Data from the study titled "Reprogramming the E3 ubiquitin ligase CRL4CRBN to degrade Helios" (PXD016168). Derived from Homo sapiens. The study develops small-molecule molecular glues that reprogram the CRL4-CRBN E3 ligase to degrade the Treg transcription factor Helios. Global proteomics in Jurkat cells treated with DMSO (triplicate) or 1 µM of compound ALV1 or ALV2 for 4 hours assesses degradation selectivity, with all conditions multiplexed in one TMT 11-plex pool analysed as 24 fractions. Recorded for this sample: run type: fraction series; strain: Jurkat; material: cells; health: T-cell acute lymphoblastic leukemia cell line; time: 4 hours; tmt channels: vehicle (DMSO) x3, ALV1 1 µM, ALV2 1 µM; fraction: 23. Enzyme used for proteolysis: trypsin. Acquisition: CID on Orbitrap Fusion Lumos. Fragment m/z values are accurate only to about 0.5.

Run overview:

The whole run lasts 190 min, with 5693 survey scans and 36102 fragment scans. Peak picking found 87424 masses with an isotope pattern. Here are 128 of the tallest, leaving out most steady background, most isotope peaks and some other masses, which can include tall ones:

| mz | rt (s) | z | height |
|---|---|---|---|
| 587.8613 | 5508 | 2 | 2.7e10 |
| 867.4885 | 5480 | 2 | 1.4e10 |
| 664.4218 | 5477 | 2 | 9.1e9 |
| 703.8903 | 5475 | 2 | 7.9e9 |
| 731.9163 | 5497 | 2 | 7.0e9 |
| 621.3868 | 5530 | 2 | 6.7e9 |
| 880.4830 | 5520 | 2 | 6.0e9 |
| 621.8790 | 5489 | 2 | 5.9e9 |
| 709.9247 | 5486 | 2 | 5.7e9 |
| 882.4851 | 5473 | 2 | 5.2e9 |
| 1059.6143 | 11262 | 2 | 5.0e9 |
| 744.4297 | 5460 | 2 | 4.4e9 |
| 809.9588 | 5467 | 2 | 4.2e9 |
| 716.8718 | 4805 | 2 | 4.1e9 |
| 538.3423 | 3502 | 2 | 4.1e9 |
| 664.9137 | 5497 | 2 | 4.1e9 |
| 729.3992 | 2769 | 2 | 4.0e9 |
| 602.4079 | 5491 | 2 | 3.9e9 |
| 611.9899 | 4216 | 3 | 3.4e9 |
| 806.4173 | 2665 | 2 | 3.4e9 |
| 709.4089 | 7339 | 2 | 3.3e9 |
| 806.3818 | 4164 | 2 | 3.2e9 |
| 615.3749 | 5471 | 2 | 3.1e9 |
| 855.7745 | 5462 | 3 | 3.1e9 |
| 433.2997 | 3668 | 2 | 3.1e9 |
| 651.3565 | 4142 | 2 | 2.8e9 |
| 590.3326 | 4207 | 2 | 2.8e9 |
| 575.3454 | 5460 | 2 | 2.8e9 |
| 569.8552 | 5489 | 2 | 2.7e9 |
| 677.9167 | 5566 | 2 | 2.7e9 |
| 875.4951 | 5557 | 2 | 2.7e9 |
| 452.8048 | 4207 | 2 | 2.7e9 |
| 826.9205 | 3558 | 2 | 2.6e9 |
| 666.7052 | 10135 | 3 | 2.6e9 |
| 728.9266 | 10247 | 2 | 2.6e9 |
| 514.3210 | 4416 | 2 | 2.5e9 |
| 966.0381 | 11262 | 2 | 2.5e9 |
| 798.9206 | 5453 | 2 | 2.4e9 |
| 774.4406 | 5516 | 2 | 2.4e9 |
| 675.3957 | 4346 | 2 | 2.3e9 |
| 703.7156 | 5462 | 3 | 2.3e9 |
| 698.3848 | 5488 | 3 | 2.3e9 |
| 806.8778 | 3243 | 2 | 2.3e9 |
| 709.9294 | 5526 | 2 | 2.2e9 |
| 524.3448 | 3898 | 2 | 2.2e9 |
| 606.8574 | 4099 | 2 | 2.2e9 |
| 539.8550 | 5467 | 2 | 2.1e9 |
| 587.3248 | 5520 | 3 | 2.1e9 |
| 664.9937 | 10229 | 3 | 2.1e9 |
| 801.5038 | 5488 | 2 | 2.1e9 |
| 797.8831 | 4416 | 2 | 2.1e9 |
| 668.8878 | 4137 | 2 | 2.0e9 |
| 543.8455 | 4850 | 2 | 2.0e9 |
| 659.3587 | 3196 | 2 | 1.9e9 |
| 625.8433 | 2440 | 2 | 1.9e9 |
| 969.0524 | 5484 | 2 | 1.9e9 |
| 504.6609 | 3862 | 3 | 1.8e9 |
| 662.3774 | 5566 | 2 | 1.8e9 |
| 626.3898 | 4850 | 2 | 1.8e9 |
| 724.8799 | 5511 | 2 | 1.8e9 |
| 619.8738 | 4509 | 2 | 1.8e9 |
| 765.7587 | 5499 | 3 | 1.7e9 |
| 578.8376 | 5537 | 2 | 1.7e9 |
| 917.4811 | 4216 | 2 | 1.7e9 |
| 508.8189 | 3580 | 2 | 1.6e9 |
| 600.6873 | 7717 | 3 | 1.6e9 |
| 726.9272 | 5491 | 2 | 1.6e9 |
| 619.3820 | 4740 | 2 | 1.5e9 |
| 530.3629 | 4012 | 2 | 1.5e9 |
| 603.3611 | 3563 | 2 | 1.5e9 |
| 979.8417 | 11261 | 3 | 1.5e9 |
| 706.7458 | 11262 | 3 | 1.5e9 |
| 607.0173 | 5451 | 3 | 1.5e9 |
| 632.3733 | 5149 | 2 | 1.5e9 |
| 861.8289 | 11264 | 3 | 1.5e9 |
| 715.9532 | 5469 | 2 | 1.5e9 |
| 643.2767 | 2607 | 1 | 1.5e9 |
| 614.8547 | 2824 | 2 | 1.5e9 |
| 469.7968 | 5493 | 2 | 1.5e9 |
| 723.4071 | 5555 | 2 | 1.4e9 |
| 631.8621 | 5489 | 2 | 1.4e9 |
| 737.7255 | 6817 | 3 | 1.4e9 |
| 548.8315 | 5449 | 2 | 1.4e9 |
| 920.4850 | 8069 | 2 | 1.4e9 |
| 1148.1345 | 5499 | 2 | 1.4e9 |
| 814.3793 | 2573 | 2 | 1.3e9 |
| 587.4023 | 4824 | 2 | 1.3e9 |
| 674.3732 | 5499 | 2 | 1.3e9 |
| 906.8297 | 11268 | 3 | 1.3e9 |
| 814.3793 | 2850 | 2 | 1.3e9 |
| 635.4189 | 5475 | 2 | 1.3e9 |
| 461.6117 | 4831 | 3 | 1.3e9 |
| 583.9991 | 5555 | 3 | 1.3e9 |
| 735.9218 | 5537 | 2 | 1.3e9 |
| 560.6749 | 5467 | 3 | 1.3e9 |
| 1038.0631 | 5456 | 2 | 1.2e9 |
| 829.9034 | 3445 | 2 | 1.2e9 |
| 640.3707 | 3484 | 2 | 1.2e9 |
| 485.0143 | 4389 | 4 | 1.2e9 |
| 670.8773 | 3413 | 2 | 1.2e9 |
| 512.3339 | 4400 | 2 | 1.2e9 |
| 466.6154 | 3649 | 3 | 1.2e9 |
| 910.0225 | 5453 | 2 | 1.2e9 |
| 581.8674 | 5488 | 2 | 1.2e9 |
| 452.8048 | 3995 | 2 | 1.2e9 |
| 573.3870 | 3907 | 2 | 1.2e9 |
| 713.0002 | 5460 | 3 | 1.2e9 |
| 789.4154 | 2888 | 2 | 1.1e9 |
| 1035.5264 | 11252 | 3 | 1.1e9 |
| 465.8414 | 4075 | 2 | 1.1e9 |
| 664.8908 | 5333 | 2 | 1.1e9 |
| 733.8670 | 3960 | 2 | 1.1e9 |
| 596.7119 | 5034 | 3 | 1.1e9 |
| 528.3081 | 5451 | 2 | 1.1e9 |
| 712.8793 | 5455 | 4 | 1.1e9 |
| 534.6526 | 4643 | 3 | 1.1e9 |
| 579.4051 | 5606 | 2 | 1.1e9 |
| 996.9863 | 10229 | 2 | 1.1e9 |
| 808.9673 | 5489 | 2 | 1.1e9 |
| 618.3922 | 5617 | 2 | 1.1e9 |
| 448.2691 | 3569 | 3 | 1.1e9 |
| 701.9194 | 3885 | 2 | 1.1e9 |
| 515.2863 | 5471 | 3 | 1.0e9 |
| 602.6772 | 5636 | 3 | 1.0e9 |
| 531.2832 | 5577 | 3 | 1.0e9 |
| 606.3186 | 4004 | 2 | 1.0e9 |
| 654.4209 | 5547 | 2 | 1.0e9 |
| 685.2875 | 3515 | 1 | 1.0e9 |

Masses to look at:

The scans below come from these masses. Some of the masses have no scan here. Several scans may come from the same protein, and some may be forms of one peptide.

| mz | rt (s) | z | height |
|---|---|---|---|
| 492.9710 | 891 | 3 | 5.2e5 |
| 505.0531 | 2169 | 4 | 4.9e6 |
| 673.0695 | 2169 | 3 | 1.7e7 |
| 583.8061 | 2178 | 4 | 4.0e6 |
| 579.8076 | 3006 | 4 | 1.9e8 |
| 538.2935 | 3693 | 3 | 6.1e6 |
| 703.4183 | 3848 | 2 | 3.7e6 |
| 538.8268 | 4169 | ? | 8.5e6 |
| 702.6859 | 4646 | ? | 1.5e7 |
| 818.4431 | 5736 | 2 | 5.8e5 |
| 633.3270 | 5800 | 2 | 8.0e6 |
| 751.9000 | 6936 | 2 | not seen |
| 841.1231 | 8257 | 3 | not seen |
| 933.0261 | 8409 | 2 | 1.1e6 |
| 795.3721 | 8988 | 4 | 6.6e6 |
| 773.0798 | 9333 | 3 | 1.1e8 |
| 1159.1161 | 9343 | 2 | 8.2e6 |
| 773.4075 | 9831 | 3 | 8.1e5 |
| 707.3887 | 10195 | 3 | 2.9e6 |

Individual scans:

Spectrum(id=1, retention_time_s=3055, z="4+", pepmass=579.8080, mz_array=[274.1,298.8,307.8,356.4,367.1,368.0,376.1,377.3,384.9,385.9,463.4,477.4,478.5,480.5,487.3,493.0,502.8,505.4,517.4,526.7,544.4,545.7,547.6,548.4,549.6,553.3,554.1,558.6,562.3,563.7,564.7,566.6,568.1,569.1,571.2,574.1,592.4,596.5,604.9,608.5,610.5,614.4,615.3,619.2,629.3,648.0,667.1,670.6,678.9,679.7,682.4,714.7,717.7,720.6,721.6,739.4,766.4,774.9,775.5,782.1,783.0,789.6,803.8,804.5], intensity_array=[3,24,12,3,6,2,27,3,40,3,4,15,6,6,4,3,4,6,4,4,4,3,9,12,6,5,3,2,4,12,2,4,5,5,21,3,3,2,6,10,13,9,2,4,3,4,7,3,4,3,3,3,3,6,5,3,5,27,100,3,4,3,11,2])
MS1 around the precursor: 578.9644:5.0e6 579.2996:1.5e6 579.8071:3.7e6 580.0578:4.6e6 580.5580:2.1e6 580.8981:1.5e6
Fragment annotation: 384.9 y5++; 774.9 b11++; 376.1 y1; 477.4 y2; 610.5 b8++; 307.8 y3++; 803.8 b12++; 614.4 y3; 478.5 y2 isotope; 377.3 y1 isotope; 615.3 y3 isotope
Putative IDs: {"(tmt)-RPSPYEMEITDGPHTK(tmt)": 0.99}
Source protein: T-cell acute lymphocytic leukemia protein 1 (TAL1, P17542)

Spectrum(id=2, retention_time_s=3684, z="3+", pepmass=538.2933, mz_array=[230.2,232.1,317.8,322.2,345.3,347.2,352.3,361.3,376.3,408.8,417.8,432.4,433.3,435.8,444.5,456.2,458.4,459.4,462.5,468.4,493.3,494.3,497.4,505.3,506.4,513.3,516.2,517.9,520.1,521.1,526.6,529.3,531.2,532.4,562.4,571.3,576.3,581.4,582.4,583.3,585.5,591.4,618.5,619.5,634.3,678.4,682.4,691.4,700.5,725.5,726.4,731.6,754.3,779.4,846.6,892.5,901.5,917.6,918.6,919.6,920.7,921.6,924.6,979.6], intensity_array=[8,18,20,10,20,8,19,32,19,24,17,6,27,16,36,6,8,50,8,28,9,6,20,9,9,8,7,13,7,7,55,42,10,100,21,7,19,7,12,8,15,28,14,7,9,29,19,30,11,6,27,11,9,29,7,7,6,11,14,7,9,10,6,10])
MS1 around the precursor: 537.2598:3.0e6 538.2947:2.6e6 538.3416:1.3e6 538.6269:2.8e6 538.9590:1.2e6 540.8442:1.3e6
Fragment annotation: 532.4 precursor-H2O+++; 459.4 b7-H2O++; 361.3 b5++; 691.4 b11++; 779.4 y7; 678.4 y6; 468.4 b7++; 408.8 b6-H2O++; 497.4 b3; 317.8 b4++; 576.3 b9-H2O++; 682.4 b11-H2O++; 232.1 y2; 417.8 b6++; 585.5 b9++; 917.6 b7-H2O; 979.6 y9; 531.2 y5; 634.3 b4 or b10++; 347.2 y3; 513.3 y5-H2O; 892.5 y8
Putative IDs: {"(tmt)-GPIHSLTFSPN(deam)GR": 0.99}
Source protein: Transcription initiation factor TFIID subunit 5 (TAF5, Q15542)

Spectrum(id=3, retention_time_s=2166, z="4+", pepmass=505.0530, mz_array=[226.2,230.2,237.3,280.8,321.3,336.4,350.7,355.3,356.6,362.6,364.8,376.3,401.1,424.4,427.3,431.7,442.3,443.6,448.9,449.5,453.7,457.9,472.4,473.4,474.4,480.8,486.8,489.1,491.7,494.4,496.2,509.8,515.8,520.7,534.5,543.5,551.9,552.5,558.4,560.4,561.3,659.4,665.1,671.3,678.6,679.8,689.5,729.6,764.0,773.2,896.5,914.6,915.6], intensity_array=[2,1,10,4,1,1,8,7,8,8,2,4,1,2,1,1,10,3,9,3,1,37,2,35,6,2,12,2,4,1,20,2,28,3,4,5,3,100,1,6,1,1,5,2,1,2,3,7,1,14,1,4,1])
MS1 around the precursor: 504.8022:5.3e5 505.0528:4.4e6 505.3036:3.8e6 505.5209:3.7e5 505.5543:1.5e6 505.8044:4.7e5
Fragment annotation: 552.5 b7++; 457.9 y6++; 473.4 y2; 773.2 b11++; 237.3 y2++; 448.9 y6-H2O++; 729.6 b10++; 474.4 y2 isotope; 560.4 y3; 665.1 b9++; 376.3 y1; 914.6 y6; 280.8 y3++; 689.5 y4; 915.6 y6 isotope; 561.3 y3 isotope
Putative IDs: {"(tmt)-AIGSTSK(tmt)PQESPK(tmt)": 0.99}
Source protein: DNA repair protein XRCC1 (XRCC1, P18887)

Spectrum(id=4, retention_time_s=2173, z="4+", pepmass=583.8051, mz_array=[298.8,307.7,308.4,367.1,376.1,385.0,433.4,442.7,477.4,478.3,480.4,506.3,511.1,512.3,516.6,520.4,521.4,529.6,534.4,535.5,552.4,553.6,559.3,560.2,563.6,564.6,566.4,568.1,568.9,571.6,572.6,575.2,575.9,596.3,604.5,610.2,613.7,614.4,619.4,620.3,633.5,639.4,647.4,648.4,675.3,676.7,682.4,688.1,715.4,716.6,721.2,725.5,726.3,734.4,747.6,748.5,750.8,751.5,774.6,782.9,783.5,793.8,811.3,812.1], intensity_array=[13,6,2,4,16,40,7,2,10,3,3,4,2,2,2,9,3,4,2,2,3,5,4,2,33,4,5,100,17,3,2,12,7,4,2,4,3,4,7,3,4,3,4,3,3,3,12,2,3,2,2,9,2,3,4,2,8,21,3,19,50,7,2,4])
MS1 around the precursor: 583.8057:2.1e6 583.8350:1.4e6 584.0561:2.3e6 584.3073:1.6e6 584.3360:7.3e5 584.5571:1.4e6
Relative to scan 1, the neutral mass is about 15.99 Da heavier. Shared peaks include scan 1's y1, y2, y3 and y5++. Moved by the same mass, divided by the ion's charge: that scan's b11++ to 782.9.
Fragment annotation: 385.0 y5++; 751.5 y5-NH3 or y11++; 782.9 b11++; 376.1 y1; 477.4 y2; 725.5 b10++; 614.4 y3; 478.3 y2 isotope
Putative IDs: {"(tmt)-RPSPYEM(ox)EITDGPHTK(tmt)": 0.98}
Source protein: T-cell acute lymphocytic leukemia protein 1 (TAL1, P17542)

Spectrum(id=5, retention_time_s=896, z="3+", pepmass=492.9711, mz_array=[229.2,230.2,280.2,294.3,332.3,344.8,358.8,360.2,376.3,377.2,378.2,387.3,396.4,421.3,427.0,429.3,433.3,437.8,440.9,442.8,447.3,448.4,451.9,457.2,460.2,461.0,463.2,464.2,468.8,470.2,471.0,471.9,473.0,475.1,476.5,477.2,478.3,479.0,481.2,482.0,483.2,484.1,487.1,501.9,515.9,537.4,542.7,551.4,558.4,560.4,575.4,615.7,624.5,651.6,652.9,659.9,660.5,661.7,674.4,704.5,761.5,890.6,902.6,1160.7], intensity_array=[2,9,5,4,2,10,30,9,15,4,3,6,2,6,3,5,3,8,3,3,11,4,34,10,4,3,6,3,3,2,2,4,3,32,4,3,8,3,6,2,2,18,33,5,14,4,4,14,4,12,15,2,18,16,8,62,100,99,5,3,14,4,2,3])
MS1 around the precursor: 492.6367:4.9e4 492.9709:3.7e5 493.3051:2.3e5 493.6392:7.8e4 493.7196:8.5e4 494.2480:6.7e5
Fragment annotation: 451.9 b4++; 487.1 precursor-H2O+++; 358.8 b2++; 575.4 y3; 376.3 y1; 515.9 b5++; 761.5 y5; 551.4 b6++; 447.3 y2; 429.3 y2-H2O; 448.4 y2 isotope; 890.6 y6; 558.4 y3-NH3; 377.2 y1 isotope; 704.5 y4; 902.6 b4
Putative IDs: {"(tmt)-K(tmt)EGEQAK(tmt)": 0.99}
Source protein: Volume-regulated anion channel subunit LRRC8A (LRRC8A, Q8IWT6) (or a close relative)

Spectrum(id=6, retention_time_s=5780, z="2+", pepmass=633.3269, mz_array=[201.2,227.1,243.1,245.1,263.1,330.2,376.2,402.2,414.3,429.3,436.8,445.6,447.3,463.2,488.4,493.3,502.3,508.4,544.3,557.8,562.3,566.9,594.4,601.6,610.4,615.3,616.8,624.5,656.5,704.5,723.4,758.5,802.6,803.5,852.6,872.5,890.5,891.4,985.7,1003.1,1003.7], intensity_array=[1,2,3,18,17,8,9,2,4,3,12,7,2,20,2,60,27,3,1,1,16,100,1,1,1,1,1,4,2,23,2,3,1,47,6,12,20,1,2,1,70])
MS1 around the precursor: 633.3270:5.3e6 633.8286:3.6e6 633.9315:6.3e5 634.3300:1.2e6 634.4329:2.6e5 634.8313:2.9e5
Fragment annotation: 1003.7 b7; 803.5 b5; 704.5 b4; 890.5 b6; 463.2 y4; 245.1 y2-H2O; 263.1 y2; 562.3 y5; 872.5 b6-H2O; 376.2 y3; 624.5 precursor-H2O++; 508.4 b2; 758.5 y7; 891.4 b6 isotope
Putative IDs: {"(tmt)-DYPVVSIED": 0.99}
Source protein: Alpha-enolase (ENO1, P06733) (or a close relative)

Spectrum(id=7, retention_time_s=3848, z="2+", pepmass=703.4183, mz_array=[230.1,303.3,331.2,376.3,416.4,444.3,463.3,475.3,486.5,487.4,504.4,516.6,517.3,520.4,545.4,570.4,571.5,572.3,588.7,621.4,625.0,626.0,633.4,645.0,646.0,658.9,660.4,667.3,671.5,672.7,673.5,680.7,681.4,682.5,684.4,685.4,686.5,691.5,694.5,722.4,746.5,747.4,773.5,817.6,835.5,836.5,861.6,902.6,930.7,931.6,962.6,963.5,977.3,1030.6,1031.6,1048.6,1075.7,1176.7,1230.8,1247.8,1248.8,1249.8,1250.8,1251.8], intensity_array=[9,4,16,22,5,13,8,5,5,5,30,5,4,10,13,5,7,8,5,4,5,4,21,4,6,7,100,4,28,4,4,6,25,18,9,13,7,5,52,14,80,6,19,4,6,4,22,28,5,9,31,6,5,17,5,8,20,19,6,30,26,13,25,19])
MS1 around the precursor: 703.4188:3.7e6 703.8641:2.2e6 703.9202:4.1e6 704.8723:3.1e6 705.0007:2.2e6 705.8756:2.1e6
Fragment annotation: 660.4 b4; 746.5 y4; 694.5 precursor-H2O++; 962.6 y6; 504.4 y2; 902.6 b6; 376.3 y1; 861.6 y5; 633.4 y3; 1075.7 y7; 773.5 b5; 1030.6 b7; 331.2 b1; 444.3 b2; 545.4 b3; 747.4 y4 isotope; 963.5 y6 isotope; 1031.6 b7 isotope; 416.4 a2; 487.4 y2-NH3; 486.5 y2-H2O; 303.3 a1; 517.3 a3
Putative IDs: {"(tmt)-TLTDIEQK(tmt)": 0.99}
Source protein: E3 ubiquitin-protein ligase TRIM62 (TRIM62, Q9BVG3)

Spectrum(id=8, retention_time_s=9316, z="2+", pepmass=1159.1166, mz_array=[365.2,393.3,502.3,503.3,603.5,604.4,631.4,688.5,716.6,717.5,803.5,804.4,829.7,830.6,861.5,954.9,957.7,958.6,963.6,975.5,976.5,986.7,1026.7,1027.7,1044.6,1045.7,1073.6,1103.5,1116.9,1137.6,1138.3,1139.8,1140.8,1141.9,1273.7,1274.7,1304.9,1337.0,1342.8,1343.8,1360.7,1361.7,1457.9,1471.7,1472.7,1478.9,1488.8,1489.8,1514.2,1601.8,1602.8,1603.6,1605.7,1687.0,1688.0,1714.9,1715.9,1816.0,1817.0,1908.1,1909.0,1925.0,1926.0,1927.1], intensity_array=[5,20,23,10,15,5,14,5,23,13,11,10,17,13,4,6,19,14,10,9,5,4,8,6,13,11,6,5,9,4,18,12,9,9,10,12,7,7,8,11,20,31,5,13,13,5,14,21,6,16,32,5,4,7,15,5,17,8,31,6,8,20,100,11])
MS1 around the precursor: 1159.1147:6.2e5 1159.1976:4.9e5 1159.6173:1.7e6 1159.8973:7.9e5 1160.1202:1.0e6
Fragment annotation: 716.6 b4; 502.3 y4; 1925.0 y17; 1360.7 y12; 393.3 b1; 957.7 b6; 829.7 b5; 1601.8 y14; 603.5 b3; 958.6 b6 isotope; 631.4 y5; 1488.8 y13; 1471.7 y13-NH3; 1472.7 y13-NH3 isotope; 1044.6 b7; 717.5 b4 isotope; 1139.8 b8-H2O; 1273.7 y11; 503.3 y4 isotope; 975.5 y8; 1909.0 y17-NH3 isotope; 1816.0 b14; 1342.8 b10; 1026.7 b7-H2O; 1687.0 b13; 1908.1 y17-NH3; 1714.9 y15; 365.2 a1; 604.4 b3 isotope; 1103.5 y9; 976.5 y8 isotope; 688.5 a4; 861.5 y7
Putative IDs: {"(tmt)-YPLLLQSIGQNTEEPTER": 0.99}
Source protein: Rho guanine nucleotide exchange factor 1 (ARHGEF1, Q92888)

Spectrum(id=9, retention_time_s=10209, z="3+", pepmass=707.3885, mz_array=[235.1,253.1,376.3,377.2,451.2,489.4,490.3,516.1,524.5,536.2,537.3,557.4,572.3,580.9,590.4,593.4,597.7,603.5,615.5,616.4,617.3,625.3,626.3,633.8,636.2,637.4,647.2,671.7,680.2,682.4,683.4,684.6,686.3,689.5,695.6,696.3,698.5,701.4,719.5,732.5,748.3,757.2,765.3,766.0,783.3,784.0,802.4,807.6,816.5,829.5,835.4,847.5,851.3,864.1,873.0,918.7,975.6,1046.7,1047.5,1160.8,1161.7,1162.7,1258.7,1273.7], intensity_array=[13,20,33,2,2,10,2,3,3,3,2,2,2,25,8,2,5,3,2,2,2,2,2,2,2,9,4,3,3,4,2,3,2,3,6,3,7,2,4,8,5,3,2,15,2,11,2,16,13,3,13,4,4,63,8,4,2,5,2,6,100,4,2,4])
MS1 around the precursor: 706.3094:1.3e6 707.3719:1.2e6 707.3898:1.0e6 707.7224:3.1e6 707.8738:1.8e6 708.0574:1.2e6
Fragment annotation: 864.1 b13-H2O++; 376.3 y1; 580.9 b8++; 807.6 b12-H2O++; 766.0 b11++; 816.5 b12++; 489.4 y2; 637.4 b9++; 873.0 b13++; 590.4 y3; 719.5 y4; 847.5 y5; 1273.7 b9; 524.5 b7++; 829.5 y5-H2O; 765.3 b4; 377.2 y1 isotope; 490.3 y2 isotope; 1258.7 y9; 1047.5 b7
Putative IDs: {"(tmt)-IDM(ox)C(cam)PANILQETLK(tmt)": 0.90}
Source protein: GTP-binding protein 1 (GTPBP1, O00178)

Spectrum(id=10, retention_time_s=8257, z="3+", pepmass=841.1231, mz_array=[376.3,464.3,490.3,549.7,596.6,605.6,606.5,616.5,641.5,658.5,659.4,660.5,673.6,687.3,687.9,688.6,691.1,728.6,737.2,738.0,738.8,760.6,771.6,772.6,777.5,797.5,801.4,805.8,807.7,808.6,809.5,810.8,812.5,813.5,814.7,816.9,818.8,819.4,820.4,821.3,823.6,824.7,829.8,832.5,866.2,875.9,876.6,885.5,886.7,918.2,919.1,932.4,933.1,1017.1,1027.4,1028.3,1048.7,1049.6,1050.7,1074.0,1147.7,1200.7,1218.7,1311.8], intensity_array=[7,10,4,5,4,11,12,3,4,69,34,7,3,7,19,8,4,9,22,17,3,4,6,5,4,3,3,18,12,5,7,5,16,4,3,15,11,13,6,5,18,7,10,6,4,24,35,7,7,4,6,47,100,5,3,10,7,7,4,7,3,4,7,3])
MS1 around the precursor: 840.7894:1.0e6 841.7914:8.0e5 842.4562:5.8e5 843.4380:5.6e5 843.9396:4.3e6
Fragment annotation: 658.5 y4; 932.4 b13++; 659.4 y4 isotope; 875.9 b12++; 737.2 b10++; 819.4 y12++; 818.8 b11++; 605.6 b8++; 688.6 y15+++; 885.5 y6; 1048.7 y7; 376.3 y1; 687.3 b9++; 771.6 y5; 490.3 y2; 641.5 y4-NH3; 1147.7 y8
Putative IDs: {"(tmt)-MPQC(cam)HTLLYVYNLPANK(tmt) isolated at M+1": 0.95}
Source protein: Meiosis regulator and mRNA stability factor 1 (MARF1, Q9Y4F3)

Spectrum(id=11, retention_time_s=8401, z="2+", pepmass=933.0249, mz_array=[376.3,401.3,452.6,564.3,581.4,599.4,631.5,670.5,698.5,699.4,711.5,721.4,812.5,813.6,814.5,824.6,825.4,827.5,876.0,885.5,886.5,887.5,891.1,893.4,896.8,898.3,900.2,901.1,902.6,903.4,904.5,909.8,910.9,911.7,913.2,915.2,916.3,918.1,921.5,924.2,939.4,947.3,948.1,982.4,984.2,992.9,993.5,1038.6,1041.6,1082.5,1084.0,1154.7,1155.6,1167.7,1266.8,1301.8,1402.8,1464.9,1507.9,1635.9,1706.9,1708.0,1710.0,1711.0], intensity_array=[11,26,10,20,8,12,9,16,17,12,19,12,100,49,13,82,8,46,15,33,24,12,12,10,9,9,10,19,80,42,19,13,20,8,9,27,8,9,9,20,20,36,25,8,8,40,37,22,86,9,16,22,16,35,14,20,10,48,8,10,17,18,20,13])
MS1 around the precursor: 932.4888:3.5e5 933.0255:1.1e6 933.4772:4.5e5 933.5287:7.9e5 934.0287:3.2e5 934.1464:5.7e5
Fragment annotation: 1041.6 b8; 824.6 y5; 1464.9 y11; 827.5 b6; 1167.7 y8; 401.3 b2; 1154.7 b9; 1038.6 y7; 1301.8 b10; 924.2 precursor-H2O++; 564.3 y3; 711.5 y4; 698.5 b5; 670.5 a5; 1155.6 b9 isotope; 1266.8 y9; 599.4 b4; 376.3 y1; 1402.8 b11; 921.5 y6-H2O; 581.4 b4-H2O; 825.4 y5 isotope
Putative IDs: {"(tmt)-GNPTVEVDLFTSK(tmt)": 0.99}
Source protein: Alpha-enolase (ENO1, P06733)

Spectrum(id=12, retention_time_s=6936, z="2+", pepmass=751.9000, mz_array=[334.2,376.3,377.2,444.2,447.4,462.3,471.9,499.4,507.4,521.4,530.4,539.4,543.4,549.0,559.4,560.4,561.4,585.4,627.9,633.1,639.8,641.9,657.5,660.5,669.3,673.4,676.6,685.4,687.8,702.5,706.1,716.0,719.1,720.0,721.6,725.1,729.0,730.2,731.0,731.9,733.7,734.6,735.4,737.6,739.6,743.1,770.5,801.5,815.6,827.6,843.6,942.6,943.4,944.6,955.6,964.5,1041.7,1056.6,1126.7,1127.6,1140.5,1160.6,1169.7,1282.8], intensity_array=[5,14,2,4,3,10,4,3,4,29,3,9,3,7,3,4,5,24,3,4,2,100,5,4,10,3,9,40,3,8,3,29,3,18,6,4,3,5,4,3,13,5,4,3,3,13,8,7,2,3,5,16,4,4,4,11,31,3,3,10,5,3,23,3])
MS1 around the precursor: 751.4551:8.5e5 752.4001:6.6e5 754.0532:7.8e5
Fragment annotation: 1041.7 b8; 1169.7 b9; 942.6 b7; 743.1 precursor-H2O++; 462.3 y4; 676.6 y6; 770.5 b5; 334.2 y3; 561.4 y5; 657.5 b4; 444.2 y4-H2O; 1160.6 y11; 827.6 b6; 1282.8 b10
Putative IDs: {"(tmt)-IAENLGDVQISD": 0.99}
Source protein: Isoform 2 of Mitochondrial disaggregase (CLPB, Q9H078-2) (or a close relative)

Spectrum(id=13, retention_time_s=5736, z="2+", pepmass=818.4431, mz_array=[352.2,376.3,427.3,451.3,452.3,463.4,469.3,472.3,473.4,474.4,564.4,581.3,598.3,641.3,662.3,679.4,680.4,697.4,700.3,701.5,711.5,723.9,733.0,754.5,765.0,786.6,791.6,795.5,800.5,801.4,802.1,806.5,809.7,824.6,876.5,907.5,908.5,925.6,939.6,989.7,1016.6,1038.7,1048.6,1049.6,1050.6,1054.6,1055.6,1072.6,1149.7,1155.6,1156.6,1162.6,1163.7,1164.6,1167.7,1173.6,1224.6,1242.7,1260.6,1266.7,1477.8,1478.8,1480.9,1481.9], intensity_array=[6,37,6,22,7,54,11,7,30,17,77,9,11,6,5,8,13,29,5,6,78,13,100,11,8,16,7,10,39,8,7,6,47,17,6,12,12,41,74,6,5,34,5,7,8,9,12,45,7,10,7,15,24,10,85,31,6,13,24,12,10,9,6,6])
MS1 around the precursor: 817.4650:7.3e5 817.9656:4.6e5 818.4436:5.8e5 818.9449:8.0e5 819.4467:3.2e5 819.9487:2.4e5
Relative to scan 11, the neutral mass is about 229.16 Da lighter. The peaks in common include that scan's y1, y3, y4, y5, y7, y8 and y9. Moved by the same mass: that scan's b5 to 469.3, b6 to 598.3, b9 to 925.6, b10 to 1072.6, b11 to 1173.6.
Fragment annotation: 733.0 y11++; 1167.7 y8; 711.5 y4; 564.4 y3; 939.6 y6; 463.4 y2; 809.7 precursor-H2O++; 1072.6 b10; 925.6 b9; 376.3 y1; 1038.7 y7; 1173.6 b11; 697.4 b7; 1260.6 b12; 451.3 b5-H2O; 824.6 y5; 680.4 b7-NH3; 723.9 y11-H2O++; 1242.7 b12-H2O; 1266.7 y9; 1055.6 b10-NH3; 908.5 b9-NH3; 907.5 b9-H2O; 598.3 b6; 469.3 b5; 1155.6 b11-H2O; 581.3 b6-NH3; 1054.6 b10-H2O; 679.4 b7-H2O; 1149.7 y8-H2O; 352.2 b4-H2O; 806.5 y5-H2O
Putative IDs: {"GNPTVEVDLFTSK(tmt)": 0.99}
Source protein: Alpha-enolase (ENO1, P06733)

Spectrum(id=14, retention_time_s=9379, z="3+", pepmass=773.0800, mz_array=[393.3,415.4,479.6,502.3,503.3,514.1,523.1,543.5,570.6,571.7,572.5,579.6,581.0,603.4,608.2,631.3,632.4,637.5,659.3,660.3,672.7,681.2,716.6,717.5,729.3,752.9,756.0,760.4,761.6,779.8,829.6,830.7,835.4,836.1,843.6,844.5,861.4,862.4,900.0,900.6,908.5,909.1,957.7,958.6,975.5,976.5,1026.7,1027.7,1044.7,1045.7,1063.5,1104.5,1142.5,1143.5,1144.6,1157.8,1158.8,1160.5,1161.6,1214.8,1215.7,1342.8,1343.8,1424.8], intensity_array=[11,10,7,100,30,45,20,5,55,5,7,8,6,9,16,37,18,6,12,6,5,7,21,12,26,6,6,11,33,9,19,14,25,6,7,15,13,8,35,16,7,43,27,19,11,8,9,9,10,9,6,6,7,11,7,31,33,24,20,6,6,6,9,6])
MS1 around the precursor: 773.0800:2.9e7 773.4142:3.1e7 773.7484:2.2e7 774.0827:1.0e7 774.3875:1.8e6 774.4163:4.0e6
Same neutral mass as scan 8, in a different charge state. Shared peaks include that scan's b5, b6, b7, b10, y4, y5, y7 and y8.
Fragment annotation: 502.3 y4; 631.3 y5; 1157.8 b8; 503.3 y4 isotope; 957.7 b6; 729.3 b11++; 1160.5 y10; 716.6 b4; 523.1 b7++; 1161.6 y10 isotope; 958.6 b6 isotope; 829.6 b5; 632.4 y5 isotope; 608.2 b9++; 861.4 y7; 717.5 b4 isotope; 975.5 y8; 1143.5 y10-NH3; 393.3 b1; 760.4 y6; 415.4 b5++; 1044.7 b7; 603.4 b3; 1026.7 b7-H2O; 779.8 b12++; 579.6 b8++; 976.5 y8 isotope; 862.4 y7 isotope; 908.5 b14++; 1144.6 y10-NH3 isotope; 1142.5 y10-H2O; 581.0 y10++; 1214.8 b9; 637.5 y11++; 1342.8 b10
Putative IDs: {"(tmt)-YPLLLQSIGQNTEEPTER": 0.99}
Source protein: Rho guanine nucleotide exchange factor 1 (ARHGEF1, Q92888)

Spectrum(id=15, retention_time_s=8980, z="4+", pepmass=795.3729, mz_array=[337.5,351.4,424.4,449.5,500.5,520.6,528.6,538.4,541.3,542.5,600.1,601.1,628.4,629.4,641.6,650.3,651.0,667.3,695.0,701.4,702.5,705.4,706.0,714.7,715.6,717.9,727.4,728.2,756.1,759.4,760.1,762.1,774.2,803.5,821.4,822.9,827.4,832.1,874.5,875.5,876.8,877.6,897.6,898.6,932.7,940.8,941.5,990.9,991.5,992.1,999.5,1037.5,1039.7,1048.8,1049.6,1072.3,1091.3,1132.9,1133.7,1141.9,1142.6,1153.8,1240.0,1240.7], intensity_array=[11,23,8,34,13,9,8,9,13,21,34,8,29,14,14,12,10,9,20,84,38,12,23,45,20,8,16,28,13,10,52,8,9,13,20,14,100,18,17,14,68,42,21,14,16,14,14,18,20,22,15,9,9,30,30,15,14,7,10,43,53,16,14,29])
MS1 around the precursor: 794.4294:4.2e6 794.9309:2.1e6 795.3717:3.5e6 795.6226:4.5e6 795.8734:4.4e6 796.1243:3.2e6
Fragment annotation: 701.4 b4; 876.8 y15++; 714.7 b10++; 1141.9 y19++; 702.5 b4 isotope; 449.5 b6++; 600.1 b8++; 1048.8 y18++; 628.4 y6; 351.4 b4++; 542.5 b7++; 897.6 b6; 990.9 y17++; 874.5 y8; 727.4 y7; 940.8 y16++; 1240.0 y21++; 629.4 y6 isotope; 898.6 b6 isotope; 541.3 y5; 650.3 b9++; 759.4 y13++; 538.4 b3; 1037.5 y9; 424.4 b2
Putative IDs: {"(tmt)-GHNYPVWDTQFSPYGYYFVSGGHDR": 0.99}
Source protein: Transcription initiation factor TFIID subunit 5 (TAF5, Q15542)

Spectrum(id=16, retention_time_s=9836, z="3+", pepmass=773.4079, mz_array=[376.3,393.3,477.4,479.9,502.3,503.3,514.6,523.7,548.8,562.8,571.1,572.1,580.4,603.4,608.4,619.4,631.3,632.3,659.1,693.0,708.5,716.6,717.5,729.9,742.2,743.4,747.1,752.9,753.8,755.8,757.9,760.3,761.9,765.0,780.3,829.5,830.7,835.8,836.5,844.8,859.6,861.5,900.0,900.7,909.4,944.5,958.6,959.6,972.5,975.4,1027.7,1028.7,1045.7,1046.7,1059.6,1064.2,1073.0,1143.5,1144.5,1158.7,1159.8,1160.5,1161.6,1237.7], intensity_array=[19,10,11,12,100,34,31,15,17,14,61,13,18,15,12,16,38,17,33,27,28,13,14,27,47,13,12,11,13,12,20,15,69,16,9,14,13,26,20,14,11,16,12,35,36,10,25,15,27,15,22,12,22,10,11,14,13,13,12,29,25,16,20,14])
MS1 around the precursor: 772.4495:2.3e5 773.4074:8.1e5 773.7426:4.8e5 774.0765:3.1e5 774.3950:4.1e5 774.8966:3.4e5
Relative to scan 8, this peptide measures about 0.98 Da heavier. Shared peaks include scan 8's b1, b3, b4, b5, y4, y5, y7 and y8.
Fragment annotation: 502.3 y4; 631.3 y5; 909.4 b14++; 503.3 y4 isotope; 1158.7 b8; 729.9 b11++; 958.6 b6; 1159.8 b8 isotope; 1045.7 b7; 1027.7 b7-H2O; 632.3 y5 isotope; 861.5 y7; 959.6 b6 isotope; 603.4 b3; 760.3 y6; 975.4 y8; 829.5 b5; 716.6 b4; 1143.5 y10-NH3; 608.4 b9++; 1028.7 b7-H2O isotope; 1046.7 b7 isotope; 393.3 b1
Putative IDs: {"(tmt)-YPLLLQ(deam)SIGQNTEEPTER": 0.95}
Source protein: Rho guanine nucleotide exchange factor 1 (ARHGEF1, Q92888)

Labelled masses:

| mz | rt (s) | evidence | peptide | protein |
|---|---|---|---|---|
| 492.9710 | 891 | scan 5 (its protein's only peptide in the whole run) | (tmt)-K(tmt)EGEQAK(tmt) | LRRC8A (or a close relative) (rests on one peptide) |
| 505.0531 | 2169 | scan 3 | (tmt)-AIGSTSK(tmt)PQESPK(tmt) | XRCC1 |
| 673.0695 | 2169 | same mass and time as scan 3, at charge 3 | (tmt)-AIGSTSK(tmt)PQESPK(tmt) | XRCC1 |
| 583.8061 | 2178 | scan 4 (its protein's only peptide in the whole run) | (tmt)-RPSPYEM(ox)EITDGPHTK(tmt) | TAL1 (rests on one peptide) |
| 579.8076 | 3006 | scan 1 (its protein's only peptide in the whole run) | (tmt)-RPSPYEMEITDGPHTK(tmt) | TAL1 (rests on one peptide) |
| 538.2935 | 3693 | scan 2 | (tmt)-GPIHSLTFSPN(deam)GR | TAF5 |
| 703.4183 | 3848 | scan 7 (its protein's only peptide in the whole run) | (tmt)-TLTDIEQK(tmt) | TRIM62 (rests on one peptide) |
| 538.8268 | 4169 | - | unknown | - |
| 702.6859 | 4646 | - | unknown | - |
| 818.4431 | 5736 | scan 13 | GNPTVEVDLFTSK(tmt) | ENO1 |
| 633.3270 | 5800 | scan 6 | (tmt)-DYPVVSIED | ENO1 (or a close relative) |
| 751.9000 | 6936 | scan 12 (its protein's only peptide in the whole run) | (tmt)-IAENLGDVQISD | CLPB (or a close relative) (rests on one peptide) |
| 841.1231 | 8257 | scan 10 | (tmt)-MPQC(cam)HTLLYVYNLPANK(tmt) isolated at M+1 | MARF1 |
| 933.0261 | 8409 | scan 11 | (tmt)-GNPTVEVDLFTSK(tmt) | ENO1 |
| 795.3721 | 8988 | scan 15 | (tmt)-GHNYPVWDTQFSPYGYYFVSGGHDR | TAF5 |
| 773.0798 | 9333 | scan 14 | (tmt)-YPLLLQSIGQNTEEPTER | ARHGEF1 |
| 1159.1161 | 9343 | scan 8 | (tmt)-YPLLLQSIGQNTEEPTER | ARHGEF1 |
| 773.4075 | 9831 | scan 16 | (tmt)-YPLLLQ(deam)SIGQNTEEPTER | ARHGEF1 |
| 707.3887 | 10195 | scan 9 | (tmt)-IDM(ox)C(cam)PANILQETLK(tmt) | GTPBP1 |

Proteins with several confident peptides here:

- Scans 2 and 15: 2 peptides of Transcription initiation factor TFIID subunit 5 (TAF5, Q15542). These scans cover residues 583-607 and 670-682 of its 800 residues.
- Scans 6, 11 and 13: 2 peptides of Alpha-enolase (ENO1, P06733). These scans cover residues 16-28 and 286-294 of its 434 residues. 1 of the peptides could also come from a close relative.